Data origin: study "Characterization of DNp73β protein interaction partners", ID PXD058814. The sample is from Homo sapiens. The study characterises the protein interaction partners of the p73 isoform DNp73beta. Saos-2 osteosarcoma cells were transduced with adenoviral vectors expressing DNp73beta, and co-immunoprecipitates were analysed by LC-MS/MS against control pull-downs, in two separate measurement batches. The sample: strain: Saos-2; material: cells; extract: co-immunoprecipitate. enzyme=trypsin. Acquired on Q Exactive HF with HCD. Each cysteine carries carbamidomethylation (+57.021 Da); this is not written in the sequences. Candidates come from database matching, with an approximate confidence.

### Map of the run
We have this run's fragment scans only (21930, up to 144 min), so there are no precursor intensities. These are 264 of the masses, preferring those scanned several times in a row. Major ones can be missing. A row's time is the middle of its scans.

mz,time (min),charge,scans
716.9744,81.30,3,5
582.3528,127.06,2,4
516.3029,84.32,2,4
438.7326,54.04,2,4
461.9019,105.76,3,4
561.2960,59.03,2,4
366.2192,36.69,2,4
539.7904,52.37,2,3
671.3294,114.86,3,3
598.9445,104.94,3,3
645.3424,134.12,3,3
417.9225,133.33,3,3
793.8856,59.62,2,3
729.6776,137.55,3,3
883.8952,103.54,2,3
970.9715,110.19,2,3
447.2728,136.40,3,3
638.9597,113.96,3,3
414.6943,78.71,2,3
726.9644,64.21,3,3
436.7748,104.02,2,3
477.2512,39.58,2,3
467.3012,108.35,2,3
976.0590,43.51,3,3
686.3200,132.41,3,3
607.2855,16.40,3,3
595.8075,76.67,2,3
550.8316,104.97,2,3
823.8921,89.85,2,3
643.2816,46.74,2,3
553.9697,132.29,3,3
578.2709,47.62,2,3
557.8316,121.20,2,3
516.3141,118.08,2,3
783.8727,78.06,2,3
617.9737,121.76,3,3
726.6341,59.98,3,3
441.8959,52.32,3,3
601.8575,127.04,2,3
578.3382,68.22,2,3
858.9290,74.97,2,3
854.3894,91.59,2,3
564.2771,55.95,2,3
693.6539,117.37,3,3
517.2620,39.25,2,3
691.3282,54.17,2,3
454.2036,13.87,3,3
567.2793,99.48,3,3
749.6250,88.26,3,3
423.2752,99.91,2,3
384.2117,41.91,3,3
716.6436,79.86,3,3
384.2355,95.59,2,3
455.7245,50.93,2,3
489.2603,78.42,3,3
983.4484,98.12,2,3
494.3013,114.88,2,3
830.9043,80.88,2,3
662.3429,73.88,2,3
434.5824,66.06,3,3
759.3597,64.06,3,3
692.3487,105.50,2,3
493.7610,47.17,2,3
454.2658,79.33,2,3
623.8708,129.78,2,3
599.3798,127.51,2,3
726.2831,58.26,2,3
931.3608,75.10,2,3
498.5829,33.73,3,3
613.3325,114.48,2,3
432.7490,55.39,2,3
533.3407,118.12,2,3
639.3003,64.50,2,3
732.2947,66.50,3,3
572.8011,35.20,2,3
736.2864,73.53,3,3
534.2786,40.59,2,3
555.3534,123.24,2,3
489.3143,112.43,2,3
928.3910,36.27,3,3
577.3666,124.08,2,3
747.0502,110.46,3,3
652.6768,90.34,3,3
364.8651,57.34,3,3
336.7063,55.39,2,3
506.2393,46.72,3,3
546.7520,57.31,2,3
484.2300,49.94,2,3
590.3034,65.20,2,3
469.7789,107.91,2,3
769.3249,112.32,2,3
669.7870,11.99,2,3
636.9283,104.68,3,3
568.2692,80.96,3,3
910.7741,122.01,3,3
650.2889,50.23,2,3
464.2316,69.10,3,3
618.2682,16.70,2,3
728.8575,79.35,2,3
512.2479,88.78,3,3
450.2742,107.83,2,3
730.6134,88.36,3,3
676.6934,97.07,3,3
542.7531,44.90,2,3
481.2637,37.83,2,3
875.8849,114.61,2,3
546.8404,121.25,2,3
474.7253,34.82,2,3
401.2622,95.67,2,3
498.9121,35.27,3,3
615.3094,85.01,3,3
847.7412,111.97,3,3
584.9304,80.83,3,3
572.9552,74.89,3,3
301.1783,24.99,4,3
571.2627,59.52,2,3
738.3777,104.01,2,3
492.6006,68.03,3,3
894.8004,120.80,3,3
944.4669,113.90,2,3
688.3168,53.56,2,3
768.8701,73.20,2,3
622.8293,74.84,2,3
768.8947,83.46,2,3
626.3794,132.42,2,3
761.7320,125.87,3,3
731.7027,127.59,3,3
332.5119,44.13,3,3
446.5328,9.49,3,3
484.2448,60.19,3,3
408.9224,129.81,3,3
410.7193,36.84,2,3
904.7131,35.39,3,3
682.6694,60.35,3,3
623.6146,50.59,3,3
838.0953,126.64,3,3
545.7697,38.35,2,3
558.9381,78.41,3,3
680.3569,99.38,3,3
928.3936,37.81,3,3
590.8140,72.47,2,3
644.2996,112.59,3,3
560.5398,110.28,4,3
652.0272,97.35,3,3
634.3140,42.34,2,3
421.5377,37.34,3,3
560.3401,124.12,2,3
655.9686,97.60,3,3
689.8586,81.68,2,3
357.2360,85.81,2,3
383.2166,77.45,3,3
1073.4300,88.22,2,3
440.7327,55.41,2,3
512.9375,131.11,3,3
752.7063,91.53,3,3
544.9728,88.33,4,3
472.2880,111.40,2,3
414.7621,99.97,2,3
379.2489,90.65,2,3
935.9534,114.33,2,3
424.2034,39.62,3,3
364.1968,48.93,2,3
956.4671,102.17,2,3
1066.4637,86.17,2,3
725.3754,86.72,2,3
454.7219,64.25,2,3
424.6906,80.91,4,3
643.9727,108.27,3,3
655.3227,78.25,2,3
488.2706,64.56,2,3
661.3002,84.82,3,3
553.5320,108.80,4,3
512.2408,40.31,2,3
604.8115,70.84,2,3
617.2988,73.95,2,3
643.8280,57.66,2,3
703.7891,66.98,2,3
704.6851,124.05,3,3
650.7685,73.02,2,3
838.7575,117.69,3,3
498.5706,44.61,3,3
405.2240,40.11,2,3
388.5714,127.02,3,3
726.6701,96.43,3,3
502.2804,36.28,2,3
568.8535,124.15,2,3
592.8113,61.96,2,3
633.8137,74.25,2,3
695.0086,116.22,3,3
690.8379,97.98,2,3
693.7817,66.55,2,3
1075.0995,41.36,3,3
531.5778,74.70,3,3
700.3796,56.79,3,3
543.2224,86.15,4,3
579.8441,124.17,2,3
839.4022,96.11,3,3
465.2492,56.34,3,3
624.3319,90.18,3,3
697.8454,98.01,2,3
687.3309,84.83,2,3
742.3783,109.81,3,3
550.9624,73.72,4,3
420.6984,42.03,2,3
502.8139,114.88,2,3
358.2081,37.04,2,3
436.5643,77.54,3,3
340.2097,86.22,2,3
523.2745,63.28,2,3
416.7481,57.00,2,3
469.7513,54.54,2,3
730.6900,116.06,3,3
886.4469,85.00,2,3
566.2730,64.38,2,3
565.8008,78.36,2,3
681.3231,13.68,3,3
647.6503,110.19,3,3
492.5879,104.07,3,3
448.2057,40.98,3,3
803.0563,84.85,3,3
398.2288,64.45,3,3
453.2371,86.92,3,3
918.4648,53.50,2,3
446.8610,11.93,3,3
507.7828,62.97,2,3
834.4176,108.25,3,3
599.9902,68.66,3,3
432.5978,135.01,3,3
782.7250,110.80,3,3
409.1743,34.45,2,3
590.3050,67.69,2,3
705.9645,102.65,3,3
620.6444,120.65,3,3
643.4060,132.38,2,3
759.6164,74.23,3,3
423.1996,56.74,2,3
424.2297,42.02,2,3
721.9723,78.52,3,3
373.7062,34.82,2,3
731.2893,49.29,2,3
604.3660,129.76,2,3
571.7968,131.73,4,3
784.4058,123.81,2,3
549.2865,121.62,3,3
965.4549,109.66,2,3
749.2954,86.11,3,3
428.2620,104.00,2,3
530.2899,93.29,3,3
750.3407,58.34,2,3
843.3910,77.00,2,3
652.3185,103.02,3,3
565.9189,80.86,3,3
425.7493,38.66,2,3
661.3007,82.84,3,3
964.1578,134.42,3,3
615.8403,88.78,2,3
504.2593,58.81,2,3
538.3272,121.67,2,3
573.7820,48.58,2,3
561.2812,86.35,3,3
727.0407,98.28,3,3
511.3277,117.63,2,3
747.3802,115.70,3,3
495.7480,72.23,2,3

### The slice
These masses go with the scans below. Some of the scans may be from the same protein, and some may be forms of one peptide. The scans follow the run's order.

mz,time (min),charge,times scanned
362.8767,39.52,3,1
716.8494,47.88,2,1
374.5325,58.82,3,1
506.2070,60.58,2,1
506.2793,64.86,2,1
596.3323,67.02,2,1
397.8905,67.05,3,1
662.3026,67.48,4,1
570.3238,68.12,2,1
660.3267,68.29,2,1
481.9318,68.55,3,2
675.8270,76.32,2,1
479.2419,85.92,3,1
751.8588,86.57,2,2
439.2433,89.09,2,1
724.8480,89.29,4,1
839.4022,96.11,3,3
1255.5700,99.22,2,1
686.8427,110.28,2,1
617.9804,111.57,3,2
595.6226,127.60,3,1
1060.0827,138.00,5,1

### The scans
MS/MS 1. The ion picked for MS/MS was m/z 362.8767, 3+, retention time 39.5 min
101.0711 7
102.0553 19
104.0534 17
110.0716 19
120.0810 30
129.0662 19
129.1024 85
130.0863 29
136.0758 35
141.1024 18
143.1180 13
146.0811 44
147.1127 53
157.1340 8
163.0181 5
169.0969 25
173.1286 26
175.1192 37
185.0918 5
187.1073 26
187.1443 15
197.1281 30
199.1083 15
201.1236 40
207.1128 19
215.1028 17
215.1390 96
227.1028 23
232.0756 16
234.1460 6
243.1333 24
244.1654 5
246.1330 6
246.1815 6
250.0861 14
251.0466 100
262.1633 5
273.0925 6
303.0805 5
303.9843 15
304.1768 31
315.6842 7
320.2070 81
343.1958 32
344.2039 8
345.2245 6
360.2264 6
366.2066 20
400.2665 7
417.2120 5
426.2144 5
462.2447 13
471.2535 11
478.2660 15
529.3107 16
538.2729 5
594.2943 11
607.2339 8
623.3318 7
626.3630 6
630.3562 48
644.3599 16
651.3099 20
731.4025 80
Fragment annotation: 147.1127 is y1 +K | 244.1654 is y2 +P | 400.2665 is y3 +R | 529.3107 is y4 +E | 630.3562 is y5 +T | 315.6842 is y5^2+ | 731.4025 is y6 +T | 366.2066 is y6^2+ | 243.1333 is b2 +IE | 129.1024 is y1-18 | 130.0863 is y1-17 | 478.2660 is y8-18^2+ | 462.2447 is b8-17^2+ | 215.1390 is a2 | 102.0553 is imm E
Candidate: IEITTERPK 99%
From: Sperm protein associated with the nucleus on the X chromosome B1 (SPANXB1, Q9NS25)

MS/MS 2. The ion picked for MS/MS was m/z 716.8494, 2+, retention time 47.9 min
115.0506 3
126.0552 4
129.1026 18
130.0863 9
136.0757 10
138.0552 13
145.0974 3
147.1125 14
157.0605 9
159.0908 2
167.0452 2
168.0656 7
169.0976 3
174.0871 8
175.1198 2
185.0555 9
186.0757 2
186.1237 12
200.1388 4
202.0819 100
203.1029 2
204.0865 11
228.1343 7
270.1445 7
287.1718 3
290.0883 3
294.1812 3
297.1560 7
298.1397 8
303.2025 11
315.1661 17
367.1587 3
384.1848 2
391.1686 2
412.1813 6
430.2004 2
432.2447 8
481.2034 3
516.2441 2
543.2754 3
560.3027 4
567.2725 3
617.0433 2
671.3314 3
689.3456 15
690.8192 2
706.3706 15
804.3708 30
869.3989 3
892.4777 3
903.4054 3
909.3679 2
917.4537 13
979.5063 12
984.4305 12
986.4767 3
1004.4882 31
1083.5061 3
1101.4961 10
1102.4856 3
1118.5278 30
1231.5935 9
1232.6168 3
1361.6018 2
Fragment annotation: 147.1125 is y1 +K | 303.2025 is y3 +GV | 432.2447 is y4 +E | 560.3027 is y5 +Q | 689.3456 is y6 +E | 804.3708 is y7 +D | 917.4537 is y8 +L | 1004.4882 is y9 +S | 1118.5278 is y10 +N | 202.0819 is b2 +SN | 315.1661 is b3 +L | 516.2441 is b5 +NS | 129.1026 is y1-18 | 130.0863 is y1-17 | 543.2754 is y5-17 | 671.3314 is y6-18 | 986.4767 is y9-18 | 1101.4961 is y10-17 | 185.0555 is b2-17 | 297.1560 is b3-18 | 298.1397 is b3-17 | 412.1813 is b4-17 | 984.4305 is b9-17 | 174.0871 is a2 | 287.1718 is a3 | 200.1388 is NL-28 internal | 228.1343 is NL internal
Candidate: SNLNSLDEQEGVK 99%
From: Gamma-glutamylcyclotransferase (GGCT, O75223)

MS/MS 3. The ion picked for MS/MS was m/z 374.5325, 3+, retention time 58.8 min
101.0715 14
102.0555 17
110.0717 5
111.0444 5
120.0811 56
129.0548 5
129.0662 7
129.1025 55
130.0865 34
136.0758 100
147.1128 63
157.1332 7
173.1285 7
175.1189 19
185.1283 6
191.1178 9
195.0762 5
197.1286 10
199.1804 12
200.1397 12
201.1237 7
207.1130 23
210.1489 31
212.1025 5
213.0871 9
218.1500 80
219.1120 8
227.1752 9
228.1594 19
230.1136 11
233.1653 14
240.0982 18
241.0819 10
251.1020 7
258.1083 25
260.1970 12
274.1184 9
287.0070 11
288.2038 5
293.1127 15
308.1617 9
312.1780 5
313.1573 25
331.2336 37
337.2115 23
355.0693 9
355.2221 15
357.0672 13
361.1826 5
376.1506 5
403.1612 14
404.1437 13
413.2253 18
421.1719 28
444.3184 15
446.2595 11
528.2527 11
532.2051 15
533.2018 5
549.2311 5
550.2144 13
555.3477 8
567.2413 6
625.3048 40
Fragment annotation: 147.1128 is y1 +K | 218.1500 is y2 +A | 331.2336 is y3 +I | 444.3184 is y4 +L | 258.1083 is b2 +QE | 421.1719 is b3 +Y | 550.2144 is b4 +E | 129.1025 is y1-18 | 130.0865 is y1-17 | 200.1397 is y2-18 | 201.1237 is y2-17 | 555.3477 is y5-17 | 240.0982 is b2-18 | 241.0819 is b2-17 | 403.1612 is b3-18 | 404.1437 is b3-17 | 532.2051 is b4-18 | 101.0715 is a1 | 230.1136 is a2 | 157.1332 is IA-28 internal | 185.1283 is IA internal | 199.1804 is LI-28 internal | 227.1752 is LI internal | 293.1127 is EY internal | 102.0555 is imm E | 136.0758 is imm Y
Candidate: QEYEQLIAK 99%
From: Keratin, type I cytoskeletal 9 (KRT9, P35527) (or a close relative), a common contaminant

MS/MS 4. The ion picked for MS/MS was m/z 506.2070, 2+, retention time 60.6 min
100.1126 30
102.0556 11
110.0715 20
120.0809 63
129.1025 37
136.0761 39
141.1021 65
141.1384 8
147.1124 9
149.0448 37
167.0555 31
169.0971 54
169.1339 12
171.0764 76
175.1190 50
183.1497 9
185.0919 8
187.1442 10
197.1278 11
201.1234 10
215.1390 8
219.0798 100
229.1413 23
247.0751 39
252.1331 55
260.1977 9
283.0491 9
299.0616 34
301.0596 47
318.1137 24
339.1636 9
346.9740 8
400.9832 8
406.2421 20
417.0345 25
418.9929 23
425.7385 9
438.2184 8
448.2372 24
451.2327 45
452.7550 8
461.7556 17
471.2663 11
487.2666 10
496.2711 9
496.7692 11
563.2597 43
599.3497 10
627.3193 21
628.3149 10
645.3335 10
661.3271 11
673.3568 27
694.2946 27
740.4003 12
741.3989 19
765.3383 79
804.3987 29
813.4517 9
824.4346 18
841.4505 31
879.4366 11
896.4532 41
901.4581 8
Fragment annotation: 175.1190 is y1 +R | 448.2372 is y3 +LC | 563.2597 is y4 +D | 694.2946 is y5 +M | 765.3383 is y6 +A | 247.0751 is b2 +DM | 318.1137 is b3 +A | 219.0798 is a2
Candidate: DMAMDLCR 99%
From: Multifunctional procollagen lysine hydroxylase and glycosyltransferase LH3 (PLOD3, O60568)

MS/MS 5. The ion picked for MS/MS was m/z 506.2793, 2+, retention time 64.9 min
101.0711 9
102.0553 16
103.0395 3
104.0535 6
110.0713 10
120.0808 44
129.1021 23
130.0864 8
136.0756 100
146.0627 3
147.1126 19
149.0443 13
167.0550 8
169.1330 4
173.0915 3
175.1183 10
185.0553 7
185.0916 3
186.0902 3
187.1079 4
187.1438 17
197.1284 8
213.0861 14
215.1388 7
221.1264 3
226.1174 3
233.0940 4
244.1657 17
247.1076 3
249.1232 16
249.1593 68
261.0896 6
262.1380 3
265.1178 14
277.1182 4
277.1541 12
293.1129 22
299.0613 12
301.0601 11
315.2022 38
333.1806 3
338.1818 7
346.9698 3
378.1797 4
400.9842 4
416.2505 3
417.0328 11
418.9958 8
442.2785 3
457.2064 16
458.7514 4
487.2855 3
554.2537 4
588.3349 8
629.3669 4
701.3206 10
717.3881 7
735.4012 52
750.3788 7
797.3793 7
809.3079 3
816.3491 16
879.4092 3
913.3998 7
Fragment annotation: 147.1126 is y1 +K | 315.2022 is y3 +PA | 416.2505 is y4 +T | 487.2855 is y5 +A | 588.3349 is y6 +T | 735.4012 is y7 +F | 277.1541 is b2 +YI | 129.1021 is y1-18 | 130.0864 is y1-17 | 717.3881 is y7-18 | 249.1593 is a2 | 173.0915 is TA internal | 221.1264 is FT-28 internal | 249.1232 is FT internal | 120.0808 is imm F | 136.0756 is imm Y
Candidate: YIFTATPAK 99%
From: Protease-associated domain-containing protein 1 (PRADC1, Q9BSG0)

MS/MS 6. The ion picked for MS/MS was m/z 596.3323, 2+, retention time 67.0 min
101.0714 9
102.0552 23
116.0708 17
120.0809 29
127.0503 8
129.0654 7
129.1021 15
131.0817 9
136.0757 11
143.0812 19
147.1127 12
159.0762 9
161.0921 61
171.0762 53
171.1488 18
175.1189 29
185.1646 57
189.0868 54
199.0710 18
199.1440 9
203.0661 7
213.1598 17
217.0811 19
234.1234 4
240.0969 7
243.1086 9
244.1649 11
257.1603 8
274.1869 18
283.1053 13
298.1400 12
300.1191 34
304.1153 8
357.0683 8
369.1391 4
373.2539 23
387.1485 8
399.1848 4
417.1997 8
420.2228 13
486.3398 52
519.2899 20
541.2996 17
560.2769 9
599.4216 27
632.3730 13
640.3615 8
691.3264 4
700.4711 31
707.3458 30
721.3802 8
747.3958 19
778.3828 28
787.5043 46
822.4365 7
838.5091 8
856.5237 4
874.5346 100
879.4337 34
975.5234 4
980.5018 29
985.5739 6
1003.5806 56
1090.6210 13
Fragment annotation: 175.1189 is y1 +R | 274.1869 is y2 +V | 373.2539 is y3 +V | 486.3398 is y4 +L | 599.4216 is y5 +I | 700.4711 is y6 +T | 787.5043 is y7 +S | 874.5346 is y8 +S | 1003.5806 is y9 +E | 189.0868 is b2 +TS | 257.1603 is y2-17 | 856.5237 is y8-18 | 985.5739 is y9-18 | 171.0762 is b2-18 | 300.1191 is b3-18 | 387.1485 is b4-18 | 161.0921 is a2 | 171.1488 is VV-28 internal | 185.1646 is LV-28 internal | 199.0710 is SE-18 internal | 199.1440 is VV internal | 213.1598 is LV internal | 217.0811 is SE internal | 304.1153 is SES internal | 102.0552 is imm E
Candidate: TSESSTILVVR 99%
From: Sperm protein associated with the nucleus on the X chromosome B1 (SPANXB1, Q9NS25) (or a close relative)

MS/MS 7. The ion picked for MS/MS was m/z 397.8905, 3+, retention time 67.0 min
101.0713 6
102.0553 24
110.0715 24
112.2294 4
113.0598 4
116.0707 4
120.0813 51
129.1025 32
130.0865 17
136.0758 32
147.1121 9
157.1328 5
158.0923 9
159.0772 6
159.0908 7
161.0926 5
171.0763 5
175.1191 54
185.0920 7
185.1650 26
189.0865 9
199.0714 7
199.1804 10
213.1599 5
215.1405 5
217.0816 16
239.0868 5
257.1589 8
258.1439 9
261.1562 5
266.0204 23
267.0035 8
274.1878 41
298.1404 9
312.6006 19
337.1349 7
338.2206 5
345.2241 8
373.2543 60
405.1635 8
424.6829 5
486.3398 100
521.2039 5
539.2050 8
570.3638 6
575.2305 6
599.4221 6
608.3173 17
The same neutral mass as scan 6, in a different charge state and at about the same time. The peaks in common include scan 6's b2, y1, y2, y3, y4 and y5.
Fragment annotation: 175.1191 is y1 +R | 274.1878 is y2 +V | 373.2543 is y3 +V | 486.3398 is y4 +L | 599.4221 is y5 +I | 189.0865 is b2 +TS | 405.1635 is b4 +ES | 158.0923 is y1-17 | 257.1589 is y2-17 | 171.0763 is b2-18 | 575.2305 is b6-18 | 161.0926 is a2 | 185.1650 is LV-28 internal | 199.0714 is SE-18 internal | 213.1599 is LV internal | 215.1405 is TI internal | 217.0816 is SE internal | 102.0553 is imm E
Candidate: TSESSTILVVR 99%
From: Sperm protein associated with the nucleus on the X chromosome B1 (SPANXB1, Q9NS25) (or a close relative)

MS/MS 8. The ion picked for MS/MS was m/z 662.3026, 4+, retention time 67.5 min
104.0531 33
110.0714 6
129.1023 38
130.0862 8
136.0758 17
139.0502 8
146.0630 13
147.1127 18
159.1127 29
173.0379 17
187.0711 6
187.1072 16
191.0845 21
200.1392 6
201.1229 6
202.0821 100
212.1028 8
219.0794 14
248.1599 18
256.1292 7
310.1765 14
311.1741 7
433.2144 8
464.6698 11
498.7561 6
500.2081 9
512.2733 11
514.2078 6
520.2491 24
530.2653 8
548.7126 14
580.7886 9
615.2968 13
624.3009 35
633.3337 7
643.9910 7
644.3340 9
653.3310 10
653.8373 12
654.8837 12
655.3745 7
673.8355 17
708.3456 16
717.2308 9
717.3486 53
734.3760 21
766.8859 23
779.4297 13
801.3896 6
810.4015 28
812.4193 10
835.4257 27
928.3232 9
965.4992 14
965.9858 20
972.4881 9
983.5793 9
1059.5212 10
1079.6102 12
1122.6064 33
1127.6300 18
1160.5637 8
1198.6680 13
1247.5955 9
Fragment annotation: -
Candidate: none found

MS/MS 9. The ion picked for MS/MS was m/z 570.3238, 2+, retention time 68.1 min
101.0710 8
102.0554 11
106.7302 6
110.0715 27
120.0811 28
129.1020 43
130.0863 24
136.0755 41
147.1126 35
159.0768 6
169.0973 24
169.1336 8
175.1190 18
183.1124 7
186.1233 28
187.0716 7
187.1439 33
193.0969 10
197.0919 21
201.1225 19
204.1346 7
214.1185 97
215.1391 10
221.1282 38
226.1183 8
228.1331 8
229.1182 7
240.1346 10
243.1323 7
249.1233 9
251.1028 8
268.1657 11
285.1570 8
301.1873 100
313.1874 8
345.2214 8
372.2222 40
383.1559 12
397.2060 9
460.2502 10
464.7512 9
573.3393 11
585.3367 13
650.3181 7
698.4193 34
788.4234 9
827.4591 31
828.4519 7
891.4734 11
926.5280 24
Fragment annotation: 147.1126 is y1 +K | 204.1346 is y2 +G | 301.1873 is y3 +P | 372.2222 is y4 +A | 585.3367 is y6 +NV | 698.4193 is y7 +I | 827.4591 is y8 +E | 926.5280 is y9 +V | 214.1185 is b2 +VN | 313.1874 is b3 +V | 129.1020 is y1-18 | 130.0863 is y1-17 | 197.0919 is b2-17 | 186.1233 is a2 | 169.0973 is AP internal | 201.1225 is VE-28 internal | 215.1391 is EI-28 internal | 226.1183 is APG internal | 228.1331 is IN internal | 229.1182 is VE internal | 243.1323 is EI internal | 268.1657 is VAP internal | 285.1570 is NVA internal | 102.0554 is imm E
Candidate: VNVEINVAPGK 99%
From: Keratin, type I cytoskeletal 9 (KRT9, P35527) (or a close relative), a common contaminant

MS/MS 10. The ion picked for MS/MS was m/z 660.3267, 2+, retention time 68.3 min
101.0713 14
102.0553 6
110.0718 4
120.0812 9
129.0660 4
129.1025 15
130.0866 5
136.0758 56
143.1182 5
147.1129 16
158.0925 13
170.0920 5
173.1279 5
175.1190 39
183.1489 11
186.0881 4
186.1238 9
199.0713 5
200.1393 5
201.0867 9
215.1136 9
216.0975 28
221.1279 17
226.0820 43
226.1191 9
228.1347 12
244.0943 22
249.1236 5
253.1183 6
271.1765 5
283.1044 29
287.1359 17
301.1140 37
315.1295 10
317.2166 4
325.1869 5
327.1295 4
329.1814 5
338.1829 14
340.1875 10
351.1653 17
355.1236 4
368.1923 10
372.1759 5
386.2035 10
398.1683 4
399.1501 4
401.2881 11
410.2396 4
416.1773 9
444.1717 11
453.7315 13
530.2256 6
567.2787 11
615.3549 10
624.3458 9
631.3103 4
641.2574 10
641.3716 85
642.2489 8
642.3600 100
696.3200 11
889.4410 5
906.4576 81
Fragment annotation: 147.1129 is y1 +K | 567.2787 is y4 +YQE | 696.3200 is y5 +E | 906.4576 is y7 +PL | 453.7315 is y7^2+ | 244.0943 is b2 +EN | 301.1140 is b3 +G | 129.1025 is y1-18 | 130.0866 is y1-17 | 386.2035 is y3-18 | 889.4410 is y7-17 | 226.0820 is b2-18 | 283.1044 is b3-18 | 102.0553 is a1 | 216.0975 is a2 | 340.1875 is PLE internal | 631.3103 is PLEYQ internal | 101.0713 is imm Q | 136.0758 is imm Y
Candidate: ENGLPLEYQEK 90%
From: Gamma-glutamylcyclotransferase (GGCT, O75223)

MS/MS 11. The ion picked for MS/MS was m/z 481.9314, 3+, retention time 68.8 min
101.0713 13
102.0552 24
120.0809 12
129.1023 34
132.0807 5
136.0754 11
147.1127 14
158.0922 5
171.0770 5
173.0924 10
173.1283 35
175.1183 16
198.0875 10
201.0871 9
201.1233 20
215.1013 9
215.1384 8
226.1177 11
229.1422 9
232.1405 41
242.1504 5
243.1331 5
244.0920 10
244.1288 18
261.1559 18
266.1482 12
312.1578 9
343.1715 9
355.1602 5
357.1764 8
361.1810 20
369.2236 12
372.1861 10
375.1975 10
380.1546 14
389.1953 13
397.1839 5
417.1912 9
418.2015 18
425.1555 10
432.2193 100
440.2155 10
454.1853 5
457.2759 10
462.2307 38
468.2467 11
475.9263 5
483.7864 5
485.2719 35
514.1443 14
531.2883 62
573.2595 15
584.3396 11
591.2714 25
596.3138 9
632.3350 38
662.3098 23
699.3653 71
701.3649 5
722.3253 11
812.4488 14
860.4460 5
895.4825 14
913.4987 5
Fragment annotation: 147.1127 is y1 +K | 261.1559 is y2 +N | 375.1975 is y3 +N | 432.2193 is y4 +G | 531.2883 is y5 +V | 266.1482 is y5^2+ | 632.3350 is y6 +T | 860.4460 is y8 +DL | 244.1288 is b2 +KD | 372.1861 is b3 +Q | 485.2719 is b4 +I | 584.3396 is b5 +V | 699.3653 is b6 +D | 812.4488 is b7 +L | 913.4987 is b8 +T | 129.1023 is y1-18 | 226.1177 is b2-18 | 355.1602 is b3-17 | 468.2467 is b4-17 | 895.4825 is b8-18 | 457.2759 is a4 | 475.9263 is precursor-18^3+ | 173.1283 is TV-28 internal | 201.1233 is TV internal | 215.1013 is VD internal | 215.1384 is LT internal | 242.1504 is QI internal | 244.0920 is DQ internal | 357.1764 is DQI internal | 101.0713 is imm Q
Candidate: KDQIVDLTVGNNK 99%
From: Keratin, type I cytoskeletal 9 (KRT9, P35527) (or a close relative), a common contaminant

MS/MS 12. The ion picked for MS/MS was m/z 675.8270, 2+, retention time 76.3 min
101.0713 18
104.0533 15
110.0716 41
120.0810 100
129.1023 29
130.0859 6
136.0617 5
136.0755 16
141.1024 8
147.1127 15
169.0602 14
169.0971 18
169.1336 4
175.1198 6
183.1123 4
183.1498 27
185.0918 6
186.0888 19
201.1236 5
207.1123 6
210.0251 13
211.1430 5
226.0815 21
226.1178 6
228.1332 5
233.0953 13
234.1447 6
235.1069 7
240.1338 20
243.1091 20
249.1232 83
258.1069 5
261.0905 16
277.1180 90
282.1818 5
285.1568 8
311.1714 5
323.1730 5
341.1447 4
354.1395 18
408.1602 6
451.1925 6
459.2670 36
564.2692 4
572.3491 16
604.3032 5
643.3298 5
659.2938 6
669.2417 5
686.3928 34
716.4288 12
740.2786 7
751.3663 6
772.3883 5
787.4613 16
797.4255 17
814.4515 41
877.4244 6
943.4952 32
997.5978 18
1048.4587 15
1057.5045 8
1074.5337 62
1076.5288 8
Fragment annotation: 459.2670 is y4 | 572.3491 is y5 +L | 686.3928 is y6 +N | 814.4515 is y7 +Q | 943.4952 is y8 +E | 1074.5337 is y9 +M | 277.1180 is b2 +FE | 408.1602 is b3 +M | 285.1568 is y3-18 | 797.4255 is y7-17 | 1057.5045 is y9-17 | 249.1232 is a2 | 186.0888 is QG internal | 228.1332 is NL internal | 233.0953 is EM-28 internal | 243.1091 is QN internal | 258.1069 is EQ internal | 261.0905 is EM internal | 101.0713 is imm Q | 104.0533 is imm M | 120.0810 is imm F
Candidate: FEMEQNLRQGV 99%
From: Keratin, type I cytoskeletal 9 (KRT9, P35527) (or a close relative), a common contaminant

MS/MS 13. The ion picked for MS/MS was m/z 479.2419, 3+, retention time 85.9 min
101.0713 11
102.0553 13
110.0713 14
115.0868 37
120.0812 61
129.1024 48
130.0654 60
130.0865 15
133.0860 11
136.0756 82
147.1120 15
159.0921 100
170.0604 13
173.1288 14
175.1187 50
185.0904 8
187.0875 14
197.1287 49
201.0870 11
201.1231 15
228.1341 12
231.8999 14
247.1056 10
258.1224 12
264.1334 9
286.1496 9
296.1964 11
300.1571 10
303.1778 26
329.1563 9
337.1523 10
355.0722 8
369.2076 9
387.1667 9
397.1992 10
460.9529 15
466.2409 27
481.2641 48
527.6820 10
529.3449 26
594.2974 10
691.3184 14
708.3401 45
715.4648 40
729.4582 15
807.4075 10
Fragment annotation: -
Candidate: no peptide assigned

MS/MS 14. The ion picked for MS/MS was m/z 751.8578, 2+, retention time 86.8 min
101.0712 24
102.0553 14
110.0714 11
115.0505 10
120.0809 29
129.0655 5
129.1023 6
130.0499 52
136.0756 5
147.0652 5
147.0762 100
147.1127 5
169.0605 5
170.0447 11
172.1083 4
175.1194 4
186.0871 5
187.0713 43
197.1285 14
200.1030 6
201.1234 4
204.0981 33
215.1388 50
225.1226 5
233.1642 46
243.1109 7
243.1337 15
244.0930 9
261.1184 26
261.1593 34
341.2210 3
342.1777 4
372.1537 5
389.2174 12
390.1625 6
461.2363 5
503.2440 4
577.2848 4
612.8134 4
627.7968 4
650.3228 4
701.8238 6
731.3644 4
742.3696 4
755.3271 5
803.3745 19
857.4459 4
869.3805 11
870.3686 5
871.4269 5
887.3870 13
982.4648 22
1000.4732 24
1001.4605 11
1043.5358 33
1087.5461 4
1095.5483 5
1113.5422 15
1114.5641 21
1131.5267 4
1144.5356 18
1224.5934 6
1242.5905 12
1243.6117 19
Fragment annotation: 147.0762 is y1 +Q | 204.0981 is y2 +G | 261.1184 is y3 +G | 390.1625 is y4 +E | 503.2440 is y5 +L | 1131.5267 is y10 | 243.1337 is b2 +EI | 887.3870 is b7 | 1000.4732 is b8 +L | 1113.5422 is b9 +L | 1242.5905 is b10 +E | 650.3228 is b11^2+ +G | 129.0655 is y1-18 | 130.0499 is y1-17 | 186.0871 is y2-18 | 187.0713 is y2-17 | 244.0930 is y3-17 | 372.1537 is y4-18 | 225.1226 is b2-18 | 755.3271 is b6-18 | 869.3805 is b7-18 | 870.3686 is b7-17 | 982.4648 is b8-18 | 1095.5483 is b9-18 | 1224.5934 is b10-18 | 102.0553 is a1 | 215.1388 is a2 | 115.0505 is GG internal | 101.0712 is imm Q | 110.0714 is imm H | 136.0756 is imm Y
Candidate: EIETYHNLLEGGQ 99%
From: Keratin, type I cytoskeletal 9 (KRT9, P35527) (or a close relative), a common contaminant

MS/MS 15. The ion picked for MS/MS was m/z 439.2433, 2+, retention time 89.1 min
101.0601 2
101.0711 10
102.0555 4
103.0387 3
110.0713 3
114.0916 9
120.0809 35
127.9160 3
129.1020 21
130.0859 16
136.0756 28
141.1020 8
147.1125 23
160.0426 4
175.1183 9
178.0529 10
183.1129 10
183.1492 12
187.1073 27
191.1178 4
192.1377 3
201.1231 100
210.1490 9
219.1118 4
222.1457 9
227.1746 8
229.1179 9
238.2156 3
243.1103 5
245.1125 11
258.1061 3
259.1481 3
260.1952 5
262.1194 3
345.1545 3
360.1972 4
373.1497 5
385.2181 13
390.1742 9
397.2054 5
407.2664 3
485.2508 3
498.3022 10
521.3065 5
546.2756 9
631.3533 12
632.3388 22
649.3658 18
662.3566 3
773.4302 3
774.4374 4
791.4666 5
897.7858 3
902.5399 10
Fragment annotation: 147.1125 is y1 +K | 260.1952 is y2 +L | 407.2664 is y3 +F | 521.3065 is y4 +N | 649.3658 is y5 +Q | 229.1179 is b2 +DL | 129.1020 is y1-18 | 130.0859 is y1-17 | 632.3388 is y5-17 | 201.1231 is a2 | 243.1103 is QN internal | 262.1194 is NF internal | 390.1742 is QNF internal | 101.0711 is imm Q | 120.0809 is imm F
Candidate: DLQNFLK 90%
From: Protein S100-A9 (S100A9, P06702)

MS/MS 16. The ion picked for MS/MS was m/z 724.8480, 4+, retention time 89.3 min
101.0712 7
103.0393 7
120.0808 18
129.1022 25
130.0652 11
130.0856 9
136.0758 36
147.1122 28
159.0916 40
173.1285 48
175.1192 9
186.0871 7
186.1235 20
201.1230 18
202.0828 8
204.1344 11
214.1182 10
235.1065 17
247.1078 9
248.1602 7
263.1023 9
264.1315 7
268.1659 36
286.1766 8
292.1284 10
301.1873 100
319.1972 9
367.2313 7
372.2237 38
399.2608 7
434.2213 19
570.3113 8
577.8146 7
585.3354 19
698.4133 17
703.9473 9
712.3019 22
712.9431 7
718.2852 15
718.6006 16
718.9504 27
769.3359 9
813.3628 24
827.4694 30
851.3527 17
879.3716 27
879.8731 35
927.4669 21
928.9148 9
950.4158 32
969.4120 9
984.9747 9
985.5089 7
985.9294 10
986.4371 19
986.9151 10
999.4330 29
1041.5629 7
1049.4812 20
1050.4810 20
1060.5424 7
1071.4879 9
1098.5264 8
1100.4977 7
Fragment annotation: 147.1122 is y1 +K | 204.1344 is y2 +G | 301.1873 is y3 +P | 372.2237 is y4 +A | 585.3354 is y6 +NV | 698.4133 is y7 +I | 827.4694 is y8 +E | 769.3359 is b6 | 879.3716 is b16^2+ | 928.9148 is b17^2+ +V | 985.9294 is b18^2+ +N | 129.1022 is y1-18 | 130.0856 is y1-17 | 186.1235 is y2-18 | 268.1659 is VAP internal | 101.0712 is imm Q | 879.8731 is b16^2+ isotope | 986.4371 is b18^2+ isotope
Candidate: NHKEEMSQLTGQN(+0.98)SGDVNVEINVAPGK 40% / N(+0.98)HKEEMSQLTGQNSGDVNVEINVAPGK 20% / NHKEEMSQLTGQ(+0.98)NSGDVNVEINVAPGK 10% / NHKEEMSQ(+0.98)LTGQNSGDVNVEINVAPGK 10%
Too few site-determining ions to place the modification firmly.
From: Keratin, type I cytoskeletal 9 (KRT9, P35527) (or a close relative), a common contaminant, if the peptide is right

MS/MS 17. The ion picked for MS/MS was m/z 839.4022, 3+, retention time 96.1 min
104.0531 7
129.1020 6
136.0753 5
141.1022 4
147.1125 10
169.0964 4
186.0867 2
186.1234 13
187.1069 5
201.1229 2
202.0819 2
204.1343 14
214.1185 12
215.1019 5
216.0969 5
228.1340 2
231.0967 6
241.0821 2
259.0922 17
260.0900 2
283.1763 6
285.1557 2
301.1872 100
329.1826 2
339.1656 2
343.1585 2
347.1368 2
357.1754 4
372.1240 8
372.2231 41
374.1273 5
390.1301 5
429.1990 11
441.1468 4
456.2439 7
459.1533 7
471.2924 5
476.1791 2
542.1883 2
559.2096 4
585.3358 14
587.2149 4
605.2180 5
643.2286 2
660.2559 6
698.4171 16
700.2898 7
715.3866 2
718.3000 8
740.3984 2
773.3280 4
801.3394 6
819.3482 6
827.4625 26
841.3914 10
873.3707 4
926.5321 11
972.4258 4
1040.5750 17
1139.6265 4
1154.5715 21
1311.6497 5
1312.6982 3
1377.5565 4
Against scan 9, the neutral mass is about 1376.55 Da heavier. Recurring here: that scan's y1, y2, y3, y4, y6, y7, y8 and y9.
Fragment annotation: 147.1125 is y1 +K | 204.1343 is y2 +G | 301.1872 is y3 +P | 372.2231 is y4 +A | 471.2924 is y5 +V | 585.3358 is y6 +N | 698.4171 is y7 +I | 827.4625 is y8 +E | 926.5321 is y9 +V | 1040.5750 is y10 +N | 1139.6265 is y11 +V | 259.0922 is b2 +EE | 390.1301 is b3 +M | 605.2180 is b5 +SQ | 718.3000 is b6 +L | 819.3482 is b7 +T | 1377.5565 is b13 | 129.1020 is y1-18 | 186.1234 is y2-18 | 187.1069 is y2-17 | 283.1763 is y3-18 | 241.0821 is b2-18 | 372.1240 is b3-18 | 459.1533 is b4-18 | 587.2149 is b5-18 | 700.2898 is b6-18 | 801.3394 is b7-18 | 231.0967 is a2 | 141.1022 is AP-28 internal | 169.0964 is AP internal | 186.0867 is GQ internal | 202.0819 is NS internal | 214.1185 is VN internal | 215.1019 is DV internal | 216.0969 is SQ internal | 228.1340 is IN internal | 285.1557 is NVA internal | 329.1826 is SQL internal | 339.1656 is EIN-18 internal | 343.1585 is NVE internal | 347.1368 is MSQ internal | 357.1754 is EIN internal | 374.1273 is NSGD internal | 456.2439 is NVEI internal | 476.1791 is EMSQ internal | 104.0531 is imm M
Candidate: EEMSQLTGQNSGDVNVEINVAPGK 99%
From: Keratin, type I cytoskeletal 9 (KRT9, P35527) (or a close relative), a common contaminant

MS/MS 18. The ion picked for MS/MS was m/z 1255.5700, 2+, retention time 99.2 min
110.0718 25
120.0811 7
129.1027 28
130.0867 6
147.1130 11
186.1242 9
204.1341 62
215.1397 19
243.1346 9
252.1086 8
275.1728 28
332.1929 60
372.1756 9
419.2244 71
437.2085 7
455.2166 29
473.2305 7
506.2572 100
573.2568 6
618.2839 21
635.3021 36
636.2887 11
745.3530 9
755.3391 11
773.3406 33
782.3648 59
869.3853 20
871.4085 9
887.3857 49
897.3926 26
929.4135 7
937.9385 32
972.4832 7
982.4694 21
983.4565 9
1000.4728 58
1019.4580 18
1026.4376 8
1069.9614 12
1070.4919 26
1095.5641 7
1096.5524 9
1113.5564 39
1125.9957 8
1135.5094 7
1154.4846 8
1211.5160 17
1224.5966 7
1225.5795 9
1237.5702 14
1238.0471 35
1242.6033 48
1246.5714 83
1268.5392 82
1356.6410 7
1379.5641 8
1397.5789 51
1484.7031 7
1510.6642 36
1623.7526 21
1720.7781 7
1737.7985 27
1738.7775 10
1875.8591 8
Compared with scan 14, the neutral mass is about 1007.42 Da heavier. Recurring here: scan 14's b2, b7, b8, b9 and b10. Moved by the same mass: that scan's y1 to 1154.4846 (y11 here), y2 to 1211.5160 (y12 here), y3 to 1268.5392 (y13 here), y4 to 1397.5789 (y14 here), y5 to 1510.6642 (y15 here).
Fragment annotation: 147.1130 is y1 +K | 204.1341 is y2 +G | 275.1728 is y3 +A | 332.1929 is y4 +G | 419.2244 is y5 +S | 506.2572 is y6 +S | 635.3021 is y7 +E | 782.3648 is y8 +F | 897.3926 is y9 +D | 1026.4376 is y10 +E | 1154.4846 is y11 +Q | 1211.5160 is y12 +G | 1268.5392 is y13 +G | 1397.5789 is y14 +E | 1510.6642 is y15 +L | 1623.7526 is y16 +L | 1737.7985 is y17 +N | 937.9385 is y18^2+ +H | 1019.4580 is y19^2+ +Y | 243.1346 is b2 +EI | 372.1756 is b3 +E | 473.2305 is b4 +T | 636.2887 is b5 +Y | 773.3406 is b6 +H | 887.3857 is b7 +N | 1000.4728 is b8 +L | 1113.5564 is b9 +L | 1242.6033 is b10 +E | 1356.6410 is b12 +GG | 1484.7031 is b13 +Q | 1875.8591 is b16 +EDF | 129.1027 is y1-18 | 130.0867 is y1-17 | 186.1242 is y2-18 | 1379.5641 is y14-18 | 1720.7781 is y17-17 | 1125.9957 is y21-17^2+ | 455.2166 is b4-18 | 618.2839 is b5-18 | 755.3391 is b6-18 | 982.4694 is b8-18 | 983.4565 is b8-17 | 1224.5966 is b10-18 | 1225.5795 is b10-17 | 929.4135 is b16-18^2+ | 215.1397 is a2 | 745.3530 is a6 | 972.4832 is a8 | 1246.5714 is precursor-18^2+ | 252.1086 is HN internal | 110.0718 is imm H | 120.0811 is imm F
Candidate: EIETYHNLLEGGQEDFESSGAGK 99%
From: Keratin, type I cytoskeletal 9 (KRT9, P35527) (or a close relative), a common contaminant

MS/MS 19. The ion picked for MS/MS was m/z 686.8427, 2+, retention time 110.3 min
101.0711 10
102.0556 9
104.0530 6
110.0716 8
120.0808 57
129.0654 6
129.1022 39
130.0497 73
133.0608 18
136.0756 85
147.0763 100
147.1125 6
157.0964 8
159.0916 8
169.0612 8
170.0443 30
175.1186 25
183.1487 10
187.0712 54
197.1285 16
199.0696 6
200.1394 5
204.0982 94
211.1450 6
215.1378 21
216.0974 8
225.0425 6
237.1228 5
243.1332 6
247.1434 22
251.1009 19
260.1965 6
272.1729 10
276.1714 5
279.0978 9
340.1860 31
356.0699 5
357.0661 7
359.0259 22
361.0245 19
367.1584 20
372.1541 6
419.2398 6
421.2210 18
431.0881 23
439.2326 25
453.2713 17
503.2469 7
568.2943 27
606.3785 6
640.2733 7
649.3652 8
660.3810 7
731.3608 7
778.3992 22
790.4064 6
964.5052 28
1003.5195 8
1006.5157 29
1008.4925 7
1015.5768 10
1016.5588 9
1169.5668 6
Fragment annotation: 147.0763 is y1 +Q | 204.0982 is y2 +G | 367.1584 is y3 +Y | 276.1714 is b2 +KF | 439.2326 is b3 +Y | 649.3652 is b5 +PL | 778.3992 is b6 +E | 1006.5157 is b8 +ID | 1169.5668 is b9 +Y | 129.0654 is y1-18 | 130.0497 is y1-17 | 187.0712 is y2-17 | 421.2210 is b3-18 | 215.1378 is LE-28 internal | 243.1332 is LE internal | 251.1009 is DY-28 internal | 279.0978 is DY internal | 340.1860 is PLE internal | 503.2469 is YPLE internal | 568.2943 is PLEID internal | 731.3608 is PLEIDY internal | 101.0711 is imm Q | 102.0556 is imm E | 120.0808 is imm F | 136.0756 is imm Y
Candidate: KFYPLEIDYGQ 99%
From: Poly [ADP-ribose] polymerase 1 (PARP1, P09874)

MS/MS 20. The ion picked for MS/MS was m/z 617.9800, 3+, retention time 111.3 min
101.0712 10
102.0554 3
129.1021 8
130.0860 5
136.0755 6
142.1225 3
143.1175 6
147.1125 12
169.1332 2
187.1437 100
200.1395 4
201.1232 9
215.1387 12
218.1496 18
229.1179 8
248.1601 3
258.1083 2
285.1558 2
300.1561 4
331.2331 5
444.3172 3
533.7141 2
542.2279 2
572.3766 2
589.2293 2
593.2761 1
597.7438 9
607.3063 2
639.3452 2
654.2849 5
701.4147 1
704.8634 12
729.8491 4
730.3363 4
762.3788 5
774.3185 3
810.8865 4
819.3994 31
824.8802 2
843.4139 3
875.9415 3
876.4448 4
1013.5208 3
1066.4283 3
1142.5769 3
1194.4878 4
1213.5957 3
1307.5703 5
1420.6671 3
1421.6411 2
Compared with scan 3, the neutral mass is about 730.34 Da heavier. The peaks in common include scan 3's y1, y2, y3 and y4.
Fragment annotation: 147.1125 is y1 +K | 218.1496 is y2 +A | 331.2331 is y3 +I | 444.3172 is y4 +L | 572.3766 is y5 +Q | 701.4147 is y6 +E | 639.3452 is y10^2+ | 704.8634 is y11^2+ +M | 762.3788 is y12^2+ +D | 819.3994 is y13^2+ +N | 875.9415 is y14^2+ +L | 215.1387 is b2 +TL | 129.1021 is y1-18 | 130.0860 is y1-17 | 200.1395 is y2-18 | 201.1232 is y2-17 | 810.8865 is y13-17^2+ | 187.1437 is a2 | 258.1083 is QE internal | 101.0712 is imm Q | 102.0554 is imm E | 136.0755 is imm Y | 876.4448 is y14^2+ isotope
Candidate: TLNDMRQEYEQLIAK 99%
From: Keratin, type I cytoskeletal 9 (KRT9, P35527) (or a close relative), a common contaminant

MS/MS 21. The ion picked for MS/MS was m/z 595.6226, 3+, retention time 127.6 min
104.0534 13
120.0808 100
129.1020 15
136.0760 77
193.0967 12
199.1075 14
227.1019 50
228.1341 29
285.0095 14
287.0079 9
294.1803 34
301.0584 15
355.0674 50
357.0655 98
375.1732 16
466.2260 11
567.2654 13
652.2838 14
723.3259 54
Fragment annotation: 294.1803 is y2 +FK | 466.2260 is y4 +GD | 652.2838 is y6 +AD | 723.3259 is y7 +A | 228.1341 is b2 +LN | 129.1020 is y1-18 | 104.0534 is imm M | 120.0808 is imm F | 136.0760 is imm Y
Candidate: LNLEAINYMAADGDFK 90%
From: Galectin-1 (LGALS1, P09382)

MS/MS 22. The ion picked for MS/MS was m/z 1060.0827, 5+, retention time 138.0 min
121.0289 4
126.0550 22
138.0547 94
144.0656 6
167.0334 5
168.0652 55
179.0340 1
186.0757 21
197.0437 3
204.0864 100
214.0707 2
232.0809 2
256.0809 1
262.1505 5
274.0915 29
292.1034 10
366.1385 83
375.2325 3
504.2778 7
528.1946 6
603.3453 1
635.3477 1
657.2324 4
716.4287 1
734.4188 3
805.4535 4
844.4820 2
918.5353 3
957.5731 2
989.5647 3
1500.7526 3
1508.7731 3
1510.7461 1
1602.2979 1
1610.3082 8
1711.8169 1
Fragment annotation: 262.1505 is y2 +SR | 375.2325 is y3 +I | 504.2778 is y4 +E | 603.3453 is y5 +V | 716.4287 is y6 +L | 844.4820 is y7 +Q | 957.5731 is y8 +L | 635.3477 is b6 | 734.4188 is b7 +V | 805.4535 is b8 +A | 918.5353 is b9 +L | 989.5647 is b10 +A | 138.0547 is HexNAc fragment oxonium | 144.0656 is HexNAc fragment oxonium | 168.0652 is HexNAc-2H2O oxonium | 186.0757 is HexNAc-H2O oxonium | 204.0864 is HexNAc oxonium | 274.0915 is NeuAc-H2O oxonium | 292.1034 is NeuAc oxonium | 366.1385 is HexHexNAc oxonium | 528.1946 is Hex2HexNAc oxonium | 657.2324 is HexHexNAcNeuAc oxonium | 1508.7731 is Y0^2+ | 1610.3082 is Y1^2+
Candidate: VVHAVEVALATFNAESN(+2278.81)GSYLQLVEISR with an M+1 precursor 90%
From: Alpha-2-HS-glycoprotein (AHSG, P12763, Bos taurus), a common contaminant

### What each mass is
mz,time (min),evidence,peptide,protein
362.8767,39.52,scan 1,IEITTERPK,SPANXB1
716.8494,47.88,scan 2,SNLNSLDEQEGVK,GGCT
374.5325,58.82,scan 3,QEYEQLIAK,"KRT9 (or a close relative), a contaminant"
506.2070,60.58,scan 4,DMAMDLCR,PLOD3
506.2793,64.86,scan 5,YIFTATPAK,PRADC1
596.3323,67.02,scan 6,TSESSTILVVR,SPANXB1 (or a close relative)
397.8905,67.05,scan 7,TSESSTILVVR,SPANXB1 (or a close relative)
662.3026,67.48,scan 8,no label,-
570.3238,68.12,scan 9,VNVEINVAPGK,"KRT9 (or a close relative), a contaminant"
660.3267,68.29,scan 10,ENGLPLEYQEK,GGCT
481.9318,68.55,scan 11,KDQIVDLTVGNNK,"KRT9 (or a close relative), a contaminant"
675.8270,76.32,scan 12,FEMEQNLRQGV,"KRT9 (or a close relative), a contaminant"
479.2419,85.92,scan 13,no label,-
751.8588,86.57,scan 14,EIETYHNLLEGGQ,"KRT9 (or a close relative), a contaminant"
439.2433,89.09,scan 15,DLQNFLK,S100A9
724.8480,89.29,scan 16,NHKEEMSQLTGQN(+0.98)SGDVNVEINVAPGK (only a guess),"KRT9 (or a close relative), a contaminant, if the peptide is right"
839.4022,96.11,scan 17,EEMSQLTGQNSGDVNVEINVAPGK,"KRT9 (or a close relative), a contaminant"
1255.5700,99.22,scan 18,EIETYHNLLEGGQEDFESSGAGK,"KRT9 (or a close relative), a contaminant"
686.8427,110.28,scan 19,KFYPLEIDYGQ,PARP1
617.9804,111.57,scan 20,TLNDMRQEYEQLIAK,"KRT9 (or a close relative), a contaminant"
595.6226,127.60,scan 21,LNLEAINYMAADGDFK,LGALS1
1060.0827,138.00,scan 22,VVHAVEVALATFNAESN(+2278.81)GSYLQLVEISR with an M+1 precursor,"AHSG of Bos taurus, a contaminant"

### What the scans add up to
- Scans 1, 6 and 7: 2 peptides of Sperm protein associated with the nucleus on the X chromosome B1 (SPANXB1, Q9NS25). These scans cover residues 50-60 and 94-102 of its 103 residues. 1 of the peptides could also come from a close relative.
- Scans 2 and 10: 2 peptides of Gamma-glutamylcyclotransferase (GGCT, O75223). These scans cover residues 89-101 and 149-159 of its 188 residues.
- Scans 3, 9, 11, 12, 14, 17, 18 and 20: 8 peptides of Keratin, type I cytoskeletal 9 (KRT9, P35527), a common contaminant. These scans cover residues 212-224, 243-253, 294-317, 322-336 and 450-472 of its 623 residues. Scan 16 may belong here too.